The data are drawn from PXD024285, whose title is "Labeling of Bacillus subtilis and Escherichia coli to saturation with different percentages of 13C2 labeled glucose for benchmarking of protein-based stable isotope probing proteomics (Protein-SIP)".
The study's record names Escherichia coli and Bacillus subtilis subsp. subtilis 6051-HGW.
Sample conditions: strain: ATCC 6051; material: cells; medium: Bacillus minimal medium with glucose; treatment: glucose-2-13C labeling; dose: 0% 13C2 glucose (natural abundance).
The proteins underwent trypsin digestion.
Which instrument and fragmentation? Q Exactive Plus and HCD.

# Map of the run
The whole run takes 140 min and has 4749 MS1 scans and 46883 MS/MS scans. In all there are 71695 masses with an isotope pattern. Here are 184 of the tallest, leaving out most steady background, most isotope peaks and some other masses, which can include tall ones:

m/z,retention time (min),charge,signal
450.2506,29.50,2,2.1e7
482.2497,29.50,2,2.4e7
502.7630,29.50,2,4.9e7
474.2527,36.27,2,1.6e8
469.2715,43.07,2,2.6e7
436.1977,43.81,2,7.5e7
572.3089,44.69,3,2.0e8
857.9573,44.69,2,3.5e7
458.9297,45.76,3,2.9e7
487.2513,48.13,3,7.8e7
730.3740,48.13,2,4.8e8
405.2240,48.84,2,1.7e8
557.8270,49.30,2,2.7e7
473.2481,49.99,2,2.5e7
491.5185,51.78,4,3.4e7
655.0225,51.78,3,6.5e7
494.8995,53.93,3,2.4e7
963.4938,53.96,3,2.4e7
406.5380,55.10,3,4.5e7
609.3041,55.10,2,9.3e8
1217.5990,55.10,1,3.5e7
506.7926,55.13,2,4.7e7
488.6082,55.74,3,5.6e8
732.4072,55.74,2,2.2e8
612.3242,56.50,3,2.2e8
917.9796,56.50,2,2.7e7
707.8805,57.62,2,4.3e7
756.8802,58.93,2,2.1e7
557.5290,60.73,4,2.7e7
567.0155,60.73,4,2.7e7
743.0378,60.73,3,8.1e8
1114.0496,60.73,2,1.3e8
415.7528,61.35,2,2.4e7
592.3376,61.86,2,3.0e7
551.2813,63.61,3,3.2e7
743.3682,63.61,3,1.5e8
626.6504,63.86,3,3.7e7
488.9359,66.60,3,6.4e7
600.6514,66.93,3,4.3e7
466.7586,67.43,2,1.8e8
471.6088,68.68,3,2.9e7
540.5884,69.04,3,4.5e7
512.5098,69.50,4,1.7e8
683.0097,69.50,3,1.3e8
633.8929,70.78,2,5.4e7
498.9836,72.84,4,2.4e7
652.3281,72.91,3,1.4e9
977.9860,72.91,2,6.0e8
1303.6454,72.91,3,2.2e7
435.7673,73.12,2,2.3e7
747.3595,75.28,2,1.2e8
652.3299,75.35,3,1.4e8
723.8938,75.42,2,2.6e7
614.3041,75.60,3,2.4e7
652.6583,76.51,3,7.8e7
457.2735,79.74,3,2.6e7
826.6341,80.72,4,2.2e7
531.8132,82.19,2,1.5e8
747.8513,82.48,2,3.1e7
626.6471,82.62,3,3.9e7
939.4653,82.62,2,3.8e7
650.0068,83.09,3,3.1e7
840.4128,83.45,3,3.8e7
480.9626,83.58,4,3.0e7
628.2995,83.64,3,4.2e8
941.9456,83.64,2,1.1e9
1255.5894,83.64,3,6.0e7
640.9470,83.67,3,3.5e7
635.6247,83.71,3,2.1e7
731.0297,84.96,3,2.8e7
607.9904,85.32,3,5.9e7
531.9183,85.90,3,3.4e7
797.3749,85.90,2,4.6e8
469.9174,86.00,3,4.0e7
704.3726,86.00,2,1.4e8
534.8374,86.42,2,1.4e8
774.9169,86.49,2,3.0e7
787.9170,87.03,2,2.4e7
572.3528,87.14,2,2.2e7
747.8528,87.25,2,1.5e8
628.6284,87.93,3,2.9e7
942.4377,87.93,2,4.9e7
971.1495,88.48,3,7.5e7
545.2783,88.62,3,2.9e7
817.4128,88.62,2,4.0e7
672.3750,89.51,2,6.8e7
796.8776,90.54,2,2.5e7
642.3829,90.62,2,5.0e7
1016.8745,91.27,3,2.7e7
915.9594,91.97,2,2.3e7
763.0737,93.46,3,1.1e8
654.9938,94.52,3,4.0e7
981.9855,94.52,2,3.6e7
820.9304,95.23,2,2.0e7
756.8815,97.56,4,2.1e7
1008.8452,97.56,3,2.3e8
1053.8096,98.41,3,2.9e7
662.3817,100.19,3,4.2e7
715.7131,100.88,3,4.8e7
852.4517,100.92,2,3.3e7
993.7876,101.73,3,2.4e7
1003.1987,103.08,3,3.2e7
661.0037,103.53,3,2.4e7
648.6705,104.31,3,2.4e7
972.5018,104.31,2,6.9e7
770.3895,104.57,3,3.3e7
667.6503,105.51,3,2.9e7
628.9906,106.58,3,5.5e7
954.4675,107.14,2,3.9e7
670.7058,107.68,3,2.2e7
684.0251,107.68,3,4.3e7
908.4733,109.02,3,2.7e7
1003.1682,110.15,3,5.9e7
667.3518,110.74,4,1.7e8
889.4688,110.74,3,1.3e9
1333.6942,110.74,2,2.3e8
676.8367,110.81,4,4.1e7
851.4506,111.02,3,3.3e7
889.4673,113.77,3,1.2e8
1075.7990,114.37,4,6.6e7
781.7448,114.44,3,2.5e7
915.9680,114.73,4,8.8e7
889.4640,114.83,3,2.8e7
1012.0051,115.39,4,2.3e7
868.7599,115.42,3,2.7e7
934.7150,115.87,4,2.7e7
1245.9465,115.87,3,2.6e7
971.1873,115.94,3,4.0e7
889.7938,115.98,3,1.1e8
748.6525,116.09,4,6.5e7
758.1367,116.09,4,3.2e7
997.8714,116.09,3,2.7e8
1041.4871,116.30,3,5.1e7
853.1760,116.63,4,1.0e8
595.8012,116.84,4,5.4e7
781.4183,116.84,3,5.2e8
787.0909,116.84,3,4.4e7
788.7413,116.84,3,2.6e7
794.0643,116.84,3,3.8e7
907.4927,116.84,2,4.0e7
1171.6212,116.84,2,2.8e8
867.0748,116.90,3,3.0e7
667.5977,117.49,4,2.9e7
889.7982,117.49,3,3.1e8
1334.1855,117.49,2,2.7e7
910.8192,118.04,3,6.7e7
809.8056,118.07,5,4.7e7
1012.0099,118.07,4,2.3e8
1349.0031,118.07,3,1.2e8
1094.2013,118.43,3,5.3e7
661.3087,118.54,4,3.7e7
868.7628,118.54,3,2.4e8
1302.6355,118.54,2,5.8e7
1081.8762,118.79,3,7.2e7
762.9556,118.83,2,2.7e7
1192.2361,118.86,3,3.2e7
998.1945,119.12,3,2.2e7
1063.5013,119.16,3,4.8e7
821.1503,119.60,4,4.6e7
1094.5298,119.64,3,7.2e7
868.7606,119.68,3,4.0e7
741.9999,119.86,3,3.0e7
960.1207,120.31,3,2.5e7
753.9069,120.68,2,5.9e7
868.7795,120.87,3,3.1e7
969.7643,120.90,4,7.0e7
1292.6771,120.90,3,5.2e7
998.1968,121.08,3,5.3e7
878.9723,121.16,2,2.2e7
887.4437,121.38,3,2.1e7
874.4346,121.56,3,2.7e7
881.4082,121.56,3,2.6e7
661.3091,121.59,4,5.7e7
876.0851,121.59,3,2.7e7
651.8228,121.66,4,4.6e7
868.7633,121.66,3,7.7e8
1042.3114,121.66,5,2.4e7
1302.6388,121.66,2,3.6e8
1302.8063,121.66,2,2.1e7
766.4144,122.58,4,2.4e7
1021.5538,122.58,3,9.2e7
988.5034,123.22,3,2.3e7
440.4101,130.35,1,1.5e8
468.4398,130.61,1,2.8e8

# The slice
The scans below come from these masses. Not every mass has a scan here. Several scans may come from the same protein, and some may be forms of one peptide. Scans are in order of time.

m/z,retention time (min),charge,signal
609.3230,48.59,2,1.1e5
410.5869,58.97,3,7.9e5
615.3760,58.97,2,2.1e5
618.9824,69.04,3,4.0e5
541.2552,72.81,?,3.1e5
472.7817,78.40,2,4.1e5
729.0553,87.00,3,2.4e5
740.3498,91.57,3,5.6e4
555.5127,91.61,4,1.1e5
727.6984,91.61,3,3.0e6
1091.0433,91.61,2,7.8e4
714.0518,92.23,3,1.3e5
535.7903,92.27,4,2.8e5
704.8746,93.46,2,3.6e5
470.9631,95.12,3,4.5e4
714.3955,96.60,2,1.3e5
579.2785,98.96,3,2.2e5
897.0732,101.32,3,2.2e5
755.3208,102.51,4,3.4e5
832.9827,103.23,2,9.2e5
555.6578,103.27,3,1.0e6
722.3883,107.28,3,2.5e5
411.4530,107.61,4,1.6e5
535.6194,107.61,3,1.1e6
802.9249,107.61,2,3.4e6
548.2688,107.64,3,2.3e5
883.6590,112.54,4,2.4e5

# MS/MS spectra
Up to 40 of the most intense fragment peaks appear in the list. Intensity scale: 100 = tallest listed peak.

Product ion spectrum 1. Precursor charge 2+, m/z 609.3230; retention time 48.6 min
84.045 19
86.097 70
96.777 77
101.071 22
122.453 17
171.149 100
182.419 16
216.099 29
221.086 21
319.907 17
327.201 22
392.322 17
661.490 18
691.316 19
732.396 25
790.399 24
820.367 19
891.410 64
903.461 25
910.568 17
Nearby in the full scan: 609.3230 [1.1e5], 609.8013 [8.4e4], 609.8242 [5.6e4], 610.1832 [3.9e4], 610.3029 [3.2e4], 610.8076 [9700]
What each peak is:
L/I immonium 86.097
b(2) 216.099
y(9) 903.461
y(8) 790.399
E-H2O immonium 84.045
y(7) 691.316
Best match: NTVLVTDEGAAK
Probability: 90%
Source protein: Central glycolytic genes regulator (cggR, O32253)

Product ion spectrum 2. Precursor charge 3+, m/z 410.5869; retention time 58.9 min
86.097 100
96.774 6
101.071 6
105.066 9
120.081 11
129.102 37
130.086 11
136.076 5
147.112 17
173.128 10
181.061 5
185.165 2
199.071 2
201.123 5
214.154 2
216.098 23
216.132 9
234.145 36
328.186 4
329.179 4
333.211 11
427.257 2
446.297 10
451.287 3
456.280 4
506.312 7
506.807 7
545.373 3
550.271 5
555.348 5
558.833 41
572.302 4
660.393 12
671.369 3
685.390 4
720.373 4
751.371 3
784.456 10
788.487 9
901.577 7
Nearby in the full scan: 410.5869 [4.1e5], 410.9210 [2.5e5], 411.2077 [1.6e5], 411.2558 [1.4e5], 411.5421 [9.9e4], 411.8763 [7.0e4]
What each peak is:
L/I immonium 86.097
y(10)(2+) 558.833
y(1)-H2O 129.102
y(2) 234.145
int SQ 216.098
y(1) 147.112
y(6) 660.393
y(1)-NH3 130.086
y(3) 333.211
y(4) 446.297
a(2) 173.128
b(7) 784.456
y(7) 788.487
y(2)-H2O 216.132
y(8) 901.577
y(9)-H2O(2+) 506.312
y(9)-NH3(2+) 506.807
Q immonium 101.071
b(2) 201.123
int DVL 328.186
int LKDV 456.280
b(6) 685.390
b(3) 329.179
y(8)(2+) 451.287
int DVLV 427.257
Best match: LSQLKDVLVSK
Probability: 99%
Source protein: Nucleotide-binding protein BSU11020 (yitK, O06746)

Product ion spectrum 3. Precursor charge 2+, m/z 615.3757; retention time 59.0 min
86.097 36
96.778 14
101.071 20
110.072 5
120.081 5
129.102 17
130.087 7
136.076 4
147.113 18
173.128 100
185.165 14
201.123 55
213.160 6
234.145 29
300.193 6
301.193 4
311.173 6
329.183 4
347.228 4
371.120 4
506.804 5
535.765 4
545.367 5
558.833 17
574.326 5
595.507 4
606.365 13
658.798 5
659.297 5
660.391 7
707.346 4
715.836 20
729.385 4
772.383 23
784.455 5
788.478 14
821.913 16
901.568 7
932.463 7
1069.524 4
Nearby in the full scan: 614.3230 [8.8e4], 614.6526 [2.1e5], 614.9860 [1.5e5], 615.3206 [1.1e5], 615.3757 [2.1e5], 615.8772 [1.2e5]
Same neutral mass as scan 2, at another charge and at about the same time. The peaks in common include that scan's b(3), b(7), y(1), y(2), y(6), y(7), y(8) and y(10)(2+).
What each peak is:
a(2) 173.128
b(2) 201.123
L/I immonium 86.097
y(2) 234.145
Q immonium 101.071
y(1) 147.113
y(1)-H2O 129.102
y(10)(2+) 558.833
y(7) 788.478
int VL-CO 185.165
prec-H2O(2+) 606.365
y(1)-NH3 130.087
y(8) 901.568
y(6) 660.391
int LVS 300.193
b(3)-H2O 311.173
int VL 213.160
y(9)-NH3(2+) 506.804
y(5) 545.367
b(7) 784.455
b(3) 329.183
Best match: LSQLKDVLVSK
Probability: 99%
Source protein: Nucleotide-binding protein BSU11020 (yitK, O06746)

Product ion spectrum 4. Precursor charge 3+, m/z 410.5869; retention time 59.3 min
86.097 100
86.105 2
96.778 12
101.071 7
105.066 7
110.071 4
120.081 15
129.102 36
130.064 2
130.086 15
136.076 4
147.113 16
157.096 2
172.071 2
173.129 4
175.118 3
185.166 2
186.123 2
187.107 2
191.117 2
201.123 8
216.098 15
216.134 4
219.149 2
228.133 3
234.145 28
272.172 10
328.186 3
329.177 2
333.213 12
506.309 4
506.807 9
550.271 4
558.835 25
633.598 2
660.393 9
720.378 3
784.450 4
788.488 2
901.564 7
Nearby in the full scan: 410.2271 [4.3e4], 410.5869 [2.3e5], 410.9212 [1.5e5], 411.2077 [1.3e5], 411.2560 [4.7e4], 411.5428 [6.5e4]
Same precursor as scan 2 and at about the same time. The peaks in common include scan 2's b(7), y(1), y(2), y(3), y(6), y(7), y(8) and y(10)(2+).
What each peak is:
L/I immonium 86.097
y(1)-H2O 129.102
y(2) 234.145
y(10)(2+) 558.835
y(1) 147.113
int SQ 216.098
y(1)-NH3 130.086
y(3) 333.213
y(9)-NH3(2+) 506.807
y(6) 660.393
b(2) 201.123
y(8) 901.564
Q immonium 101.071
b(7) 784.450
y(9)-H2O(2+) 506.309
a(2) 173.129
y(2)-H2O 216.134
int DVL 328.186
int VS 187.107
y(7) 788.488
Best match: LSQLKDVLVSK
Probability: 99%
Source protein: Nucleotide-binding protein BSU11020 (yitK, O06746)

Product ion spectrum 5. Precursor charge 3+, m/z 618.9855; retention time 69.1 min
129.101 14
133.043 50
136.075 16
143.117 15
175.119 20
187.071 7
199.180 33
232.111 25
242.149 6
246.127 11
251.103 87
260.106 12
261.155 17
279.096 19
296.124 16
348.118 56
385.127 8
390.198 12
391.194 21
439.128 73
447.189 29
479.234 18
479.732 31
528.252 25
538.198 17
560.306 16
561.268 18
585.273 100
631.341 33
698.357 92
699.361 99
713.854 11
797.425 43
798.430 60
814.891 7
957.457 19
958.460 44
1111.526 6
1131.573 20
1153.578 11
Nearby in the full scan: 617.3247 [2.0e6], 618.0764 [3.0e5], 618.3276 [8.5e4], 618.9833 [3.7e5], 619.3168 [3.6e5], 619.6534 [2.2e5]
What each peak is:
C(cam) immonium 133.043
a(2) 199.180
y(7) 631.341
y(13) 1131.573
y(3) 261.155
y(6) 560.306
y(1)-H2O 129.101
y(4) 390.198
y(17)(2+) 814.891
b(11) 1111.526
Best match: LISC[Carbamidomethyl]HLGN[Deamidated]GASIAAVEGGK
Probability: 85%
Lower-ranked matches: something unlisted (confidence 15%)
Source protein: Acetate kinase (ackA, P37877)

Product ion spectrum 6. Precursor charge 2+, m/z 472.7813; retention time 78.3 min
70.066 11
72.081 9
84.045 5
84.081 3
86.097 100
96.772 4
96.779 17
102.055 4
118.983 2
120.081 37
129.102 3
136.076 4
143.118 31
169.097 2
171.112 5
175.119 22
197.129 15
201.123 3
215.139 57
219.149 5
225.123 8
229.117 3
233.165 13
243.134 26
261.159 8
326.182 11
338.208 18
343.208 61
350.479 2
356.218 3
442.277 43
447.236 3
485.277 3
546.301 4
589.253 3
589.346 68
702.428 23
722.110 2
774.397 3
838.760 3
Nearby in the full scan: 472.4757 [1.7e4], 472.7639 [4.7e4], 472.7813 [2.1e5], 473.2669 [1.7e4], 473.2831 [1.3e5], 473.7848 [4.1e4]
What each peak is:
L/I immonium 86.097
y(5) 589.346
y(3) 343.208
a(2) 215.139
y(4) 442.277
F immonium 120.081
b(2) 243.134
y(6) 702.428
y(1) 175.119
b(3)-H2O 338.208
int VP 197.129
int LF-CO 233.165
y(3)-NH3 326.182
P immonium 70.066
V immonium 72.081
int LF 261.159
b(2)-H2O 225.123
E-H2O immonium 84.045
a(1) 102.055
b(3) 356.218
b(4)-H2O 485.277
int PA 169.097
Best match: ELLFVPAR
Probability: 99%
Source protein: Central glycolytic genes regulator (cggR, O32253)

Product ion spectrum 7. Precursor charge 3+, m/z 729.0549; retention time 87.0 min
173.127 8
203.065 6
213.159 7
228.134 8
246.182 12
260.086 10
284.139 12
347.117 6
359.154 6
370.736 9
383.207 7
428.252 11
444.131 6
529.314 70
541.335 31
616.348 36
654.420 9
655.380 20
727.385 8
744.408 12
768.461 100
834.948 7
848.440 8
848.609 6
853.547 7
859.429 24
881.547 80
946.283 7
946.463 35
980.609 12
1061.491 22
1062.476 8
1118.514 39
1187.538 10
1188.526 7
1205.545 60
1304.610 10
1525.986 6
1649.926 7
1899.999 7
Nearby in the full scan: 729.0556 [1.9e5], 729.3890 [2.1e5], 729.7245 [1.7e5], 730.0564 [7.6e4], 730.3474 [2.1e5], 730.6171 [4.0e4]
What each peak is:
b(7) 768.461
b(8) 881.547
y(4) 529.314
y(11) 1205.545
y(10) 1118.514
y(5) 616.348
y(8) 946.463
y(7) 859.429
y(9) 1061.491
b(6) 655.380
b(9) 980.609
y(6) 744.408
int PW 284.139
y(2) 246.182
int LKDA 428.252
int SGD 260.086
y(11)-H2O 1187.538
y(12) 1304.610
b(2) 228.134
y(6)-NH3 727.385
a(8) 853.547
int PWV 383.207
int IV 213.159
y(11)-NH3 1188.526
int VSGD 359.154
int DS 203.065
Best match: LNLKDAIIVSGDSDQSPWVK
Probability: 99%
Source protein: Central glycolytic genes regulator (cggR, O32253)

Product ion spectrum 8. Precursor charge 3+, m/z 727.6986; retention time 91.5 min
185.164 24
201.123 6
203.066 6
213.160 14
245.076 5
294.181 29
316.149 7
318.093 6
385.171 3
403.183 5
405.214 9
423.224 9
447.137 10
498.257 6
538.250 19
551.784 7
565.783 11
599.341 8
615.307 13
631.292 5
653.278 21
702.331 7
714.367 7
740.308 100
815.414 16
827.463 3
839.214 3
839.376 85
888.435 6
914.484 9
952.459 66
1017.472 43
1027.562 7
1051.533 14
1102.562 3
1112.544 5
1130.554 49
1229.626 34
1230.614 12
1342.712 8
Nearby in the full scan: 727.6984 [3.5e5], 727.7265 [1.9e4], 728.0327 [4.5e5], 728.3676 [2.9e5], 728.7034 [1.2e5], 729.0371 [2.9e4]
What each peak is:
y(6) 740.308
y(7) 839.376
y(8) 952.459
b(10) 1130.554
b(9) 1017.472
b(11) 1229.626
y(2) 294.181
int LV-CO 185.164
y(5) 653.278
y(4) 538.250
y(9) 1051.533
int LV 213.160
b(10)(2+) 565.783
int SDDE 447.137
y(3) 423.224
y(3)-H2O 405.214
b(12) 1342.712
b(3) 316.149
b(8) 888.435
int IS 201.123
b(2) 203.066
b(5)-H2O 498.257
int SDD 318.093
int DE 245.076
b(4) 403.183
b(6) 631.292
b(10)-H2O 1112.544
b(4)-H2O 385.171
a(10) 1102.562
Best match: SDISLDKEELVLVSDDEFK
Probability: 99%
Source protein: Nucleotide-binding protein BSU11020 (yitK, O06746)

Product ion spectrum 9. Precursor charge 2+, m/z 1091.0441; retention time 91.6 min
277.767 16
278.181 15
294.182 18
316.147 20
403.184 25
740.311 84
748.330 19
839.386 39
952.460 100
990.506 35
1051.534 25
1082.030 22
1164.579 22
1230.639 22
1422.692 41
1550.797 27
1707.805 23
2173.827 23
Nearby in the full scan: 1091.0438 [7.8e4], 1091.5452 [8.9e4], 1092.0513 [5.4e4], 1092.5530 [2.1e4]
Same neutral mass as scan 8, at another charge and at about the same time. Recurring here: scan 8's b(3), b(4), y(2), y(6), y(7), y(8) and y(9).
What each peak is:
y(8) 952.460
y(6) 740.311
y(12) 1422.692
y(7) 839.386
y(13) 1550.797
b(4) 403.184
y(9) 1051.534
b(3) 316.147
y(2) 294.182
Best match: SDISLDKEELVLVSDDEFK
Probability: 99%
Source protein: Nucleotide-binding protein BSU11020 (yitK, O06746)

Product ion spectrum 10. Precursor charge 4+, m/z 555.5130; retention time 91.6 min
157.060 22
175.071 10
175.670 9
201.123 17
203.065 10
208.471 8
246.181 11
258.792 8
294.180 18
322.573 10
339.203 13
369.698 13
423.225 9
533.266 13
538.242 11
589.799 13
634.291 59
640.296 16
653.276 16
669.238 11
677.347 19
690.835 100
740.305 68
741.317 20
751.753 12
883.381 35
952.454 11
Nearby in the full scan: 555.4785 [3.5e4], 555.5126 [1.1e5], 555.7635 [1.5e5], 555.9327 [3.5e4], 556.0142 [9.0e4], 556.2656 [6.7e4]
Compared with scan 8, this peptide measures about 37.95 Da heavier. Shared peaks include that scan's b(2), y(2), y(3), y(4), y(5), y(6) and y(8). Moved by the same mass: scan 8's b(6) to 669.238.
What each peak is:
b(12)(2+) 690.835
y(6) 740.305
b(11)(2+) 634.291
y(2) 294.180
int IS 201.123
y(5) 653.276
y(4) 538.242
y(8) 952.454
b(6) 669.238
a(2) 175.071
b(2) 203.065
y(3) 423.225
Best match: SDISLDKEELVLVSDDEFK, carrying a calcium ion in place of two protons (+37.947 Da) at an undetermined site
Probability: 90%
Source protein: Nucleotide-binding protein BSU11020 (yitK, O06746)

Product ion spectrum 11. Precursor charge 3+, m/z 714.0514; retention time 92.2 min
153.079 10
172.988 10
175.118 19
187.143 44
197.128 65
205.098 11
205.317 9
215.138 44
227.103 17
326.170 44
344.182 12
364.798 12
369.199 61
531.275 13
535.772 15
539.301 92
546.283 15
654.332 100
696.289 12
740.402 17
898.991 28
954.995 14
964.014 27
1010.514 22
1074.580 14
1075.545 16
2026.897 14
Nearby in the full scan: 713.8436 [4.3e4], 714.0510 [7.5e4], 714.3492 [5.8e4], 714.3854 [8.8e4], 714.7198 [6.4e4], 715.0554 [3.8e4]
What each peak is:
y(6) 654.332
y(5) 539.301
b(2)-H2O 197.128
y(3) 369.199
b(2) 215.138
a(2) 187.143
b(3)-H2O 326.170
y(16)(2+) 898.991
y(9) 1010.514
y(1) 175.118
y(13)(2+) 740.402
y(17)-NH3(2+) 954.995
b(3) 344.182
int FG 205.098
Best match: LTEFGIIKDLNEIDGIGHR
Probability: 90%
Source protein: Acetate kinase (ackA, P37877)

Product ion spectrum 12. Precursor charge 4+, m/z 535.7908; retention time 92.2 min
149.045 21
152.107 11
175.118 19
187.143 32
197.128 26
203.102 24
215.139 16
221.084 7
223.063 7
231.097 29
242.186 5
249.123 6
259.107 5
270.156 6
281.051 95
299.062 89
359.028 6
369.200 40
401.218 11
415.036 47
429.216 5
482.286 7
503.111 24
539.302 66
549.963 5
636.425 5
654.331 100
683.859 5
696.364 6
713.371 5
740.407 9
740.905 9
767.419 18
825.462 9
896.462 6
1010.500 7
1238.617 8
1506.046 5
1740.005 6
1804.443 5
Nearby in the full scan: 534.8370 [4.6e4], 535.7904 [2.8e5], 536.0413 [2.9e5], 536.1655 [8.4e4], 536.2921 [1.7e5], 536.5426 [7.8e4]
The same neutral mass as scan 11, in a different charge state and at about the same time. The peaks in common include that scan's b(2), y(1), y(3), y(5), y(6), y(9) and y(13)(2+).
What each peak is:
y(6) 654.331
y(5) 539.302
y(3) 369.200
a(2) 187.143
int TE 231.097
b(2)-H2O 197.128
int TE-CO 203.102
y(1) 175.118
y(7) 767.419
b(2) 215.139
y(13)(2+) M+1 740.905
y(15)(2+) 825.462
y(13)(2+) 740.407
y(11) 1238.617
y(9) 1010.500
y(4) 482.286
y(8) 896.462
y(5)(2+) 270.156
y(12)(2+) 683.859
int IK 242.186
Best match: LTEFGIIKDLNEIDGIGHR
Probability: 99%
Source protein: Acetate kinase (ackA, P37877)

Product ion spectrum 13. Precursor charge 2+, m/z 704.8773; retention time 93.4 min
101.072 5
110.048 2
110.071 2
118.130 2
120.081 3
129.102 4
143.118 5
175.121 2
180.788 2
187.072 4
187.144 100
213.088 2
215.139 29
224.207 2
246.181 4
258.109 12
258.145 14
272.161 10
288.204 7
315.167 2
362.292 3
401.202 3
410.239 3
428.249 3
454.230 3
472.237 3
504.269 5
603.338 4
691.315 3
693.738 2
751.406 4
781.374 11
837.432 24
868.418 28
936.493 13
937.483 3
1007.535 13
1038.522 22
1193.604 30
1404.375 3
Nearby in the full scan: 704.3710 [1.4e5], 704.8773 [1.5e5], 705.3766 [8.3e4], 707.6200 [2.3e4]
What each peak is:
y(8) 868.418
y(10) 1038.522
b(3) 258.145
y(7) 781.374
y(2) 288.204
b(5)-H2O 410.239
F immonium 120.081
b(5) 428.249
int GISG 315.167
y(1) 175.121
Best match: SGLLGISGFSSDLR
Probability: 95%
Source protein: Acetate kinase (ackA, P37877)
Likely interfering peptide: TLGEAVSFVEEVK, 2+, precursor 704.37. Ions: b(2) 215.139, y(2) 246.181, b(3) 272.161, b(4) 401.202, y(4) 504.269, y(5) 603.338, y(7) 837.432, y(9) 1007.535, y(11) 1193.604

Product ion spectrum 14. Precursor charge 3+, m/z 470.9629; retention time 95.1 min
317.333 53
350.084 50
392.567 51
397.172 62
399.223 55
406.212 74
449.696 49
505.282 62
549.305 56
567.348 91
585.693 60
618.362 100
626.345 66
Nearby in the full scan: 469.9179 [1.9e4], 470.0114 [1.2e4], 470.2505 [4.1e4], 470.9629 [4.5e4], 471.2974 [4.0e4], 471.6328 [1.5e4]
What each peak is:
y(5) 618.362
b(5) 567.348
y(3) 406.212
y(4) 505.282
Best match: KLLPDLLLVMQK
Probability: 90%
Source protein: Central glycolytic genes regulator (cggR, O32253)

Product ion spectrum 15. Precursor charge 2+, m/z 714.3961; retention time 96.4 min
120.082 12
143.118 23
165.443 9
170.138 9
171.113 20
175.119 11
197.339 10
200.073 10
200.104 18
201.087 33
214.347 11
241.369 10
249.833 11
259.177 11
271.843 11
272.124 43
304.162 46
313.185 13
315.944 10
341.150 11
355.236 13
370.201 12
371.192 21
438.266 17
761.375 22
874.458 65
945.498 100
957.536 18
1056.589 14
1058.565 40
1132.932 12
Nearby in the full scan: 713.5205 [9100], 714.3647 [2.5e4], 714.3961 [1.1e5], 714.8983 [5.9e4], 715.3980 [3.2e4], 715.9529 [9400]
What each peak is:
y(8) 945.498
y(7) 874.458
y(2) 304.162
y(9) 1058.565
a(2) 143.118
y(6) 761.375
b(2) 171.113
int AQ 200.104
int LAQ 313.185
b(4) 370.201
y(1) 175.119
Best match: GLAQLALQTLDER
Probability: 99%
Source protein: Uncharacterized N-acetyltransferase YdgE (ydgE, P96703)

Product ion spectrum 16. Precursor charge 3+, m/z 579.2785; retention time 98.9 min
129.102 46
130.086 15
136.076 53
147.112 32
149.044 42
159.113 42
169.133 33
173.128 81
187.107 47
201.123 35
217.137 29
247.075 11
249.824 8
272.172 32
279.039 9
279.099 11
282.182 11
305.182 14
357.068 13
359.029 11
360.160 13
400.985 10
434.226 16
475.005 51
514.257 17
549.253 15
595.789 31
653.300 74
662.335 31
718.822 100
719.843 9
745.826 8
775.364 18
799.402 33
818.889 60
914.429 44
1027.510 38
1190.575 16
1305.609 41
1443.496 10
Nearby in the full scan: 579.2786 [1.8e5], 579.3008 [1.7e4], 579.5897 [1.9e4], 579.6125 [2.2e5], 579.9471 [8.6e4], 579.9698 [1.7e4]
What each peak is:
y(12)(2+) 718.822
y(11)(2+) 653.300
y(14)(2+) 818.889
Y immonium 136.076
b(2) 187.107
y(1)-H2O 129.102
y(8) 914.429
a(2) 159.113
y(11) 1305.609
y(9) 1027.510
y(2)-NH3 201.123
y(7) 799.402
y(1) 147.112
y(10)(2+) 595.789
y(6) 662.335
y(13)(2+) 775.364
y(9)(2+) 514.257
y(4) 434.226
y(10) 1190.575
y(5) 549.253
y(1)-NH3 130.086
y(3) 305.182
int IMD 360.160
b(3)-H2O 282.182
int MD 247.075
int DY 279.099
Best match: VSIMDYLDHIDESAK
Probability: 99%
Source protein: Shikimate dehydrogenase (NADP(+)) (aroE, P54374)

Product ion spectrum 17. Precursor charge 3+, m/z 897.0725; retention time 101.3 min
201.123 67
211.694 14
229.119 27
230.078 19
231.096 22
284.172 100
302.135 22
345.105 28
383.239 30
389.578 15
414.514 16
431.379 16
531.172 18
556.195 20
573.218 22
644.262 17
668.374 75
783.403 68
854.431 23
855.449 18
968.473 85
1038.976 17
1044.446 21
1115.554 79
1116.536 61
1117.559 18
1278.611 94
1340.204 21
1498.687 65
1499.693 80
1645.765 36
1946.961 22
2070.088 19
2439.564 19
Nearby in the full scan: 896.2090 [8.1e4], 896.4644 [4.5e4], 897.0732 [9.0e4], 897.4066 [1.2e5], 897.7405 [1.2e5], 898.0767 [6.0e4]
What each peak is:
y(2) 284.172
y(11) 1278.611
y(9) 968.473
y(13) M+1 1499.693
y(10) 1115.554
y(6) 668.374
y(7) 783.403
a(2) 201.123
y(13) 1498.687
y(20)(2+) 1116.536
y(14) 1645.765
y(3) 383.239
int DDN 345.105
b(2) 229.119
y(8) 854.431
int TE 231.096
b(5) 573.218
int TEA 302.135
b(10) 1044.446
b(5)-NH3 556.195
int DN 230.078
b(6) 644.262
Best match: IDDNDAVTEAFGYYFNADGEVVHK
Probability: 99%
Source protein: Central glycolytic genes regulator (cggR, O32253)

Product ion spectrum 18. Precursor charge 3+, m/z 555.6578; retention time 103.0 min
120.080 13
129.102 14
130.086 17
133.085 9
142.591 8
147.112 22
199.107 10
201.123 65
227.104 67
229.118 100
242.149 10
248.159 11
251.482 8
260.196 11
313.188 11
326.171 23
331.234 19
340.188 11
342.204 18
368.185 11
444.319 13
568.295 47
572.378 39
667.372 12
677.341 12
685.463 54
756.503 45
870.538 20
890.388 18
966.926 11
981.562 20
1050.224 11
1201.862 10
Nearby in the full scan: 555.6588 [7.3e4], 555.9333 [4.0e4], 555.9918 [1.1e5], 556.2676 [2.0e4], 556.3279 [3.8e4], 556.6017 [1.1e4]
What each peak is:
b(2) 229.118
int PE 227.104
a(2) 201.123
y(6) 685.463
b(5) 568.295
y(7) 756.503
y(5) 572.378
int PEV 326.171
y(1) 147.112
y(8) 870.538
y(9)-NH3 981.562
y(3) 331.234
b(3) 342.204
y(1)-NH3 130.086
y(1)-H2O 129.102
y(4) 444.319
b(6) 667.372
int AIQ 313.188
y(2) 260.196
int ELP 340.188
int PE-CO 199.107
int IQ 242.149
Best match: VELPEVQNAIQIALK
Probability: 99%
Source protein: Nucleotide-binding protein BSU11020 (yitK, O06746)

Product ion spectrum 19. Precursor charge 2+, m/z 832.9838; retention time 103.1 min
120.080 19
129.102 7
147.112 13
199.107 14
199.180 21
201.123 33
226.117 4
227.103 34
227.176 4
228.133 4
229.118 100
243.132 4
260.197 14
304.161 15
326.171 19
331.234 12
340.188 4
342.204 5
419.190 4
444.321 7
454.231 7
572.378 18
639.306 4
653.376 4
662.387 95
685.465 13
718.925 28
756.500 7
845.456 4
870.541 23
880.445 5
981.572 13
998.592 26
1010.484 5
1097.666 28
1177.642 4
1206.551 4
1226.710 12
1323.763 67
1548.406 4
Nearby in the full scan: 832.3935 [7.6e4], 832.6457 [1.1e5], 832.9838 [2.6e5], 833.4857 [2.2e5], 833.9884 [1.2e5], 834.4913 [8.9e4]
The same neutral mass as scan 18, in a different charge state and at about the same time. Shared peaks include that scan's y(1), y(2), y(3), y(4), y(5), y(6), y(7) and y(8).
What each peak is:
b(2) 229.118
y(12)(2+) 662.387
y(12) 1323.763
int PE 227.103
a(2) 201.123
y(13)(2+) 718.925
y(10) 1097.666
y(9) 998.592
y(8) 870.541
int PEV 326.171
y(5) 572.378
y(2) 260.197
int PE-CO 199.107
y(1) 147.112
y(6) 685.465
y(9)-NH3 981.572
y(3) 331.234
y(11) 1226.710
y(1)-H2O 129.102
int PEVQ 454.231
y(4) 444.321
y(7) 756.500
b(3) 342.204
y(12)-H2O(2+) 653.376
int VQ 228.133
int ELP 340.188
int PEVQNA 639.306
int EL 243.132
Best match: VELPEVQNAIQIALK
Probability: 99%
Source protein: Nucleotide-binding protein BSU11020 (yitK, O06746)

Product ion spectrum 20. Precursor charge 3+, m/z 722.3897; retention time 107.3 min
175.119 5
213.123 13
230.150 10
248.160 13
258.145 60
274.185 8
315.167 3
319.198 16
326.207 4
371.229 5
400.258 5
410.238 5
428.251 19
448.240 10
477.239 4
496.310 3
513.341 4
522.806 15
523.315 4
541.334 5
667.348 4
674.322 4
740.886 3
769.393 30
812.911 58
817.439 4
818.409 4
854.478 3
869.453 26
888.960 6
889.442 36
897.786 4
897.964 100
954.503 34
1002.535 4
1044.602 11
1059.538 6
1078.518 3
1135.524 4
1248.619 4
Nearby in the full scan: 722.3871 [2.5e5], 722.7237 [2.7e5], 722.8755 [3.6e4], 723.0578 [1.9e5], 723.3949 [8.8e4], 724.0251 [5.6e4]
Compared with scan 13, the neutral mass is about 756.41 Da heavier. Recurring here: that scan's b(3) and b(5). Shifted by that mass: that scan's y(2) to 1044.602 (y(9) here).
What each peak is:
y(17)(2+) 897.964
b(3) 258.145
y(15)(2+) 812.911
y(18)(2+) 954.503
y(14)(2+) 769.393
y(16)(2+) 869.453
b(5) 428.251
y(3) 319.198
y(9)(2+) 522.806
y(2) 248.160
y(9) 1044.602
a(3) 230.150
y(4) 448.240
y(17)-H2O(2+) 888.960
a(5) 400.258
b(5)-H2O 410.238
b(4) 371.229
b(6) 541.334
y(19)-NH3(2+) 1002.535
y(12)(2+) 667.348
a(6) 513.341
y(13)(2+) 740.886
int GISG 315.167
Best match: SGLLGISGFSSDLRDIVEATK
Probability: 99%
Source protein: Acetate kinase (ackA, P37877)

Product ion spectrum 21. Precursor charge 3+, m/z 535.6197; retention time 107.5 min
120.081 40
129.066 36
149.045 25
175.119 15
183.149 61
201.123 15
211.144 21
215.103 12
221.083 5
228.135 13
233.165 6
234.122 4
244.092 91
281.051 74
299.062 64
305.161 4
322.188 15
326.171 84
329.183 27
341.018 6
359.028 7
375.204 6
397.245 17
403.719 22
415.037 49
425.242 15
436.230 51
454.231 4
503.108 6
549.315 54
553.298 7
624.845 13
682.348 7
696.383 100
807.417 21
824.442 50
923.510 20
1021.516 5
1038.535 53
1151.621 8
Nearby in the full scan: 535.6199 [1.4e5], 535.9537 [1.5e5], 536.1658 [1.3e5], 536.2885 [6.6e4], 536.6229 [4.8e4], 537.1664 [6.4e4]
What each peak is:
y(5) 696.383
b(3) 244.092
int DLP 326.171
int LP-CO 183.149
y(4) 549.315
y(8) 1038.535
y(3) 436.230
y(6) 824.442
F immonium 120.081
b(2) 129.066
int LP 211.144
y(6)-NH3 807.417
y(7) 923.510
y(1) 175.119
int PIDV 425.242
y(2) 322.188
y(10)(2+) 624.845
int VQ 228.135
int DV 215.103
y(9) 1151.621
b(7) 682.348
int PIDVQ 553.298
int VQF 375.204
y(8)-NH3 1021.516
y(2)-NH3 305.161
b(5) 454.231
Best match: GADLPIDVQFINFR
Probability: 99%
Source protein: Nucleotide-binding protein BSU11020 (yitK, O06746)

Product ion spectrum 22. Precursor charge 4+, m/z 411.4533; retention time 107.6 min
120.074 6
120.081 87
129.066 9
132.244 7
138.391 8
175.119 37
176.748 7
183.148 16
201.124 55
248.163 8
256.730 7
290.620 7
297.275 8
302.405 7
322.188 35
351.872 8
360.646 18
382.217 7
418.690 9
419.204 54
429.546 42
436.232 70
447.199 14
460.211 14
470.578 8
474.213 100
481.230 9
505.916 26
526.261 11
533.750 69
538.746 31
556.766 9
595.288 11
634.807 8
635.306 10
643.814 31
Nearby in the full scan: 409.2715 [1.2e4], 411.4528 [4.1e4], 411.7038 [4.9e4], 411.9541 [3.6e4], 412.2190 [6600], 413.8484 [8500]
Against scan 21, this peptide measures about 37.95 Da heavier. Shared peaks include scan 21's b(2), y(1), y(2) and y(3). Moved by the same mass, divided by the ion's charge: scan 21's y(10)(2+) to 643.814.
What each peak is:
F immonium 120.081
y(3) 436.232
y(3)-NH3 419.204
y(1) 175.119
y(2) 322.188
y(10)(2+) 643.814
y(8)(2+) 538.746
y(9)(2+) 595.288
y(10)-NH3(2+) 635.306
b(2) 129.066
y(10)-H2O(2+) 634.807
Best match: GADLPIDVQFINFR with a calcium ion in place of two protons (+37.947 Da) (unlocalised)
Probability: 90%
Source protein: Nucleotide-binding protein BSU11020 (yitK, O06746)

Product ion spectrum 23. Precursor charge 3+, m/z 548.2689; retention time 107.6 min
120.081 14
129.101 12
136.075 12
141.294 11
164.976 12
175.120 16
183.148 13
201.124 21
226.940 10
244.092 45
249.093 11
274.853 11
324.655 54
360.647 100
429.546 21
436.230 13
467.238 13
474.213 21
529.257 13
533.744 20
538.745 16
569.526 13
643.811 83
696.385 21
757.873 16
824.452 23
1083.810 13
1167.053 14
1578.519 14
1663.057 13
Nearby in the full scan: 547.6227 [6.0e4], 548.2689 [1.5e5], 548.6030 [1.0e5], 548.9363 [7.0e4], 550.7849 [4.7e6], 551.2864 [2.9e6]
The same neutral mass as scan 22, in a different charge state and at about the same time. Recurring here: that scan's y(1), y(3), y(8)(2+) and y(10)(2+).
What each peak is:
y(10)(2+) 643.811
b(3) 244.092
y(6) 824.452
y(5) 696.385
y(12)(2+) 757.873
y(8)(2+) 538.745
y(1) 175.120
F immonium 120.081
y(3) 436.230
y(11)(3+) 467.238
Best match: GADLPIDVQFINFR, carrying a calcium ion in place of two protons (+37.947 Da) at an undetermined site
Probability: 90%
Source protein: Nucleotide-binding protein BSU11020 (yitK, O06746)

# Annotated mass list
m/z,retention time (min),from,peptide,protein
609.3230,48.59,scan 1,NTVLVTDEGAAK,cggR
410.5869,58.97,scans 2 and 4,LSQLKDVLVSK,yitK
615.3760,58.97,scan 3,LSQLKDVLVSK,yitK
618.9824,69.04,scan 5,LISC[Carbamidomethyl]HLGN[Deamidated]GASIAAVEGGK,ackA
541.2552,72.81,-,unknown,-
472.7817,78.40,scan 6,ELLFVPAR,cggR
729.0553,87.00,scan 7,LNLKDAIIVSGDSDQSPWVK,cggR
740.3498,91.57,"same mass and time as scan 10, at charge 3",SDISLDKEELVLVSDDEFK with a calcium ion in place of two protons (+37.947 Da) (unlocalised),yitK
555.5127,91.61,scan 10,"SDISLDKEELVLVSDDEFK plus a calcium ion in place of two protons (+37.947 Da), site not determined",yitK
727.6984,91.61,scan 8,SDISLDKEELVLVSDDEFK,yitK
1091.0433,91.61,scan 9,SDISLDKEELVLVSDDEFK,yitK
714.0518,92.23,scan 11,LTEFGIIKDLNEIDGIGHR,ackA
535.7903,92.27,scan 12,LTEFGIIKDLNEIDGIGHR,ackA
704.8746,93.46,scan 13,SGLLGISGFSSDLR,ackA
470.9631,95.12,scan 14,KLLPDLLLVMQK,cggR
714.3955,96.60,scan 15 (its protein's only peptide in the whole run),GLAQLALQTLDER,ydgE (rests on one peptide)
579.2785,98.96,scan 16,VSIMDYLDHIDESAK,aroE
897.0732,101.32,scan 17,IDDNDAVTEAFGYYFNADGEVVHK,cggR
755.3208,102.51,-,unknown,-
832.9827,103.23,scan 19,VELPEVQNAIQIALK,yitK
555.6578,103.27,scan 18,VELPEVQNAIQIALK,yitK
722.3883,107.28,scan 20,SGLLGISGFSSDLRDIVEATK,ackA
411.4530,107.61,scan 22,GADLPIDVQFINFR with a calcium ion in place of two protons (+37.947 Da) (unlocalised),yitK
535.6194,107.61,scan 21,GADLPIDVQFINFR,yitK
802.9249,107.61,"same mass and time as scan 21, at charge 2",GADLPIDVQFINFR,yitK
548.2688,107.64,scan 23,GADLPIDVQFINFR with a calcium ion in place of two protons (+37.947 Da) (unlocalised),yitK
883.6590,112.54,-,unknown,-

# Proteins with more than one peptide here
- Scans 1, 6, 7, 14 and 17: 5 peptides of Central glycolytic genes regulator (cggR, O32253). These scans cover residues 10-21, 105-124, 168-175, 261-284 and 323-334 of its 340 residues.
- Scans 2, 3, 4, 8, 9, 10, 18, 19, 21, 22 and 23: 4 peptides of Nucleotide-binding protein BSU11020 (yitK, O06746). These scans cover residues 13-27, 40-69 and 150-163 of its 163 residues.
- Scans 5, 11, 12, 13 and 20: 4 peptides of Acetate kinase (ackA, P37877). These scans cover residues 71-89, 202-220 and 270-290 of its 395 residues.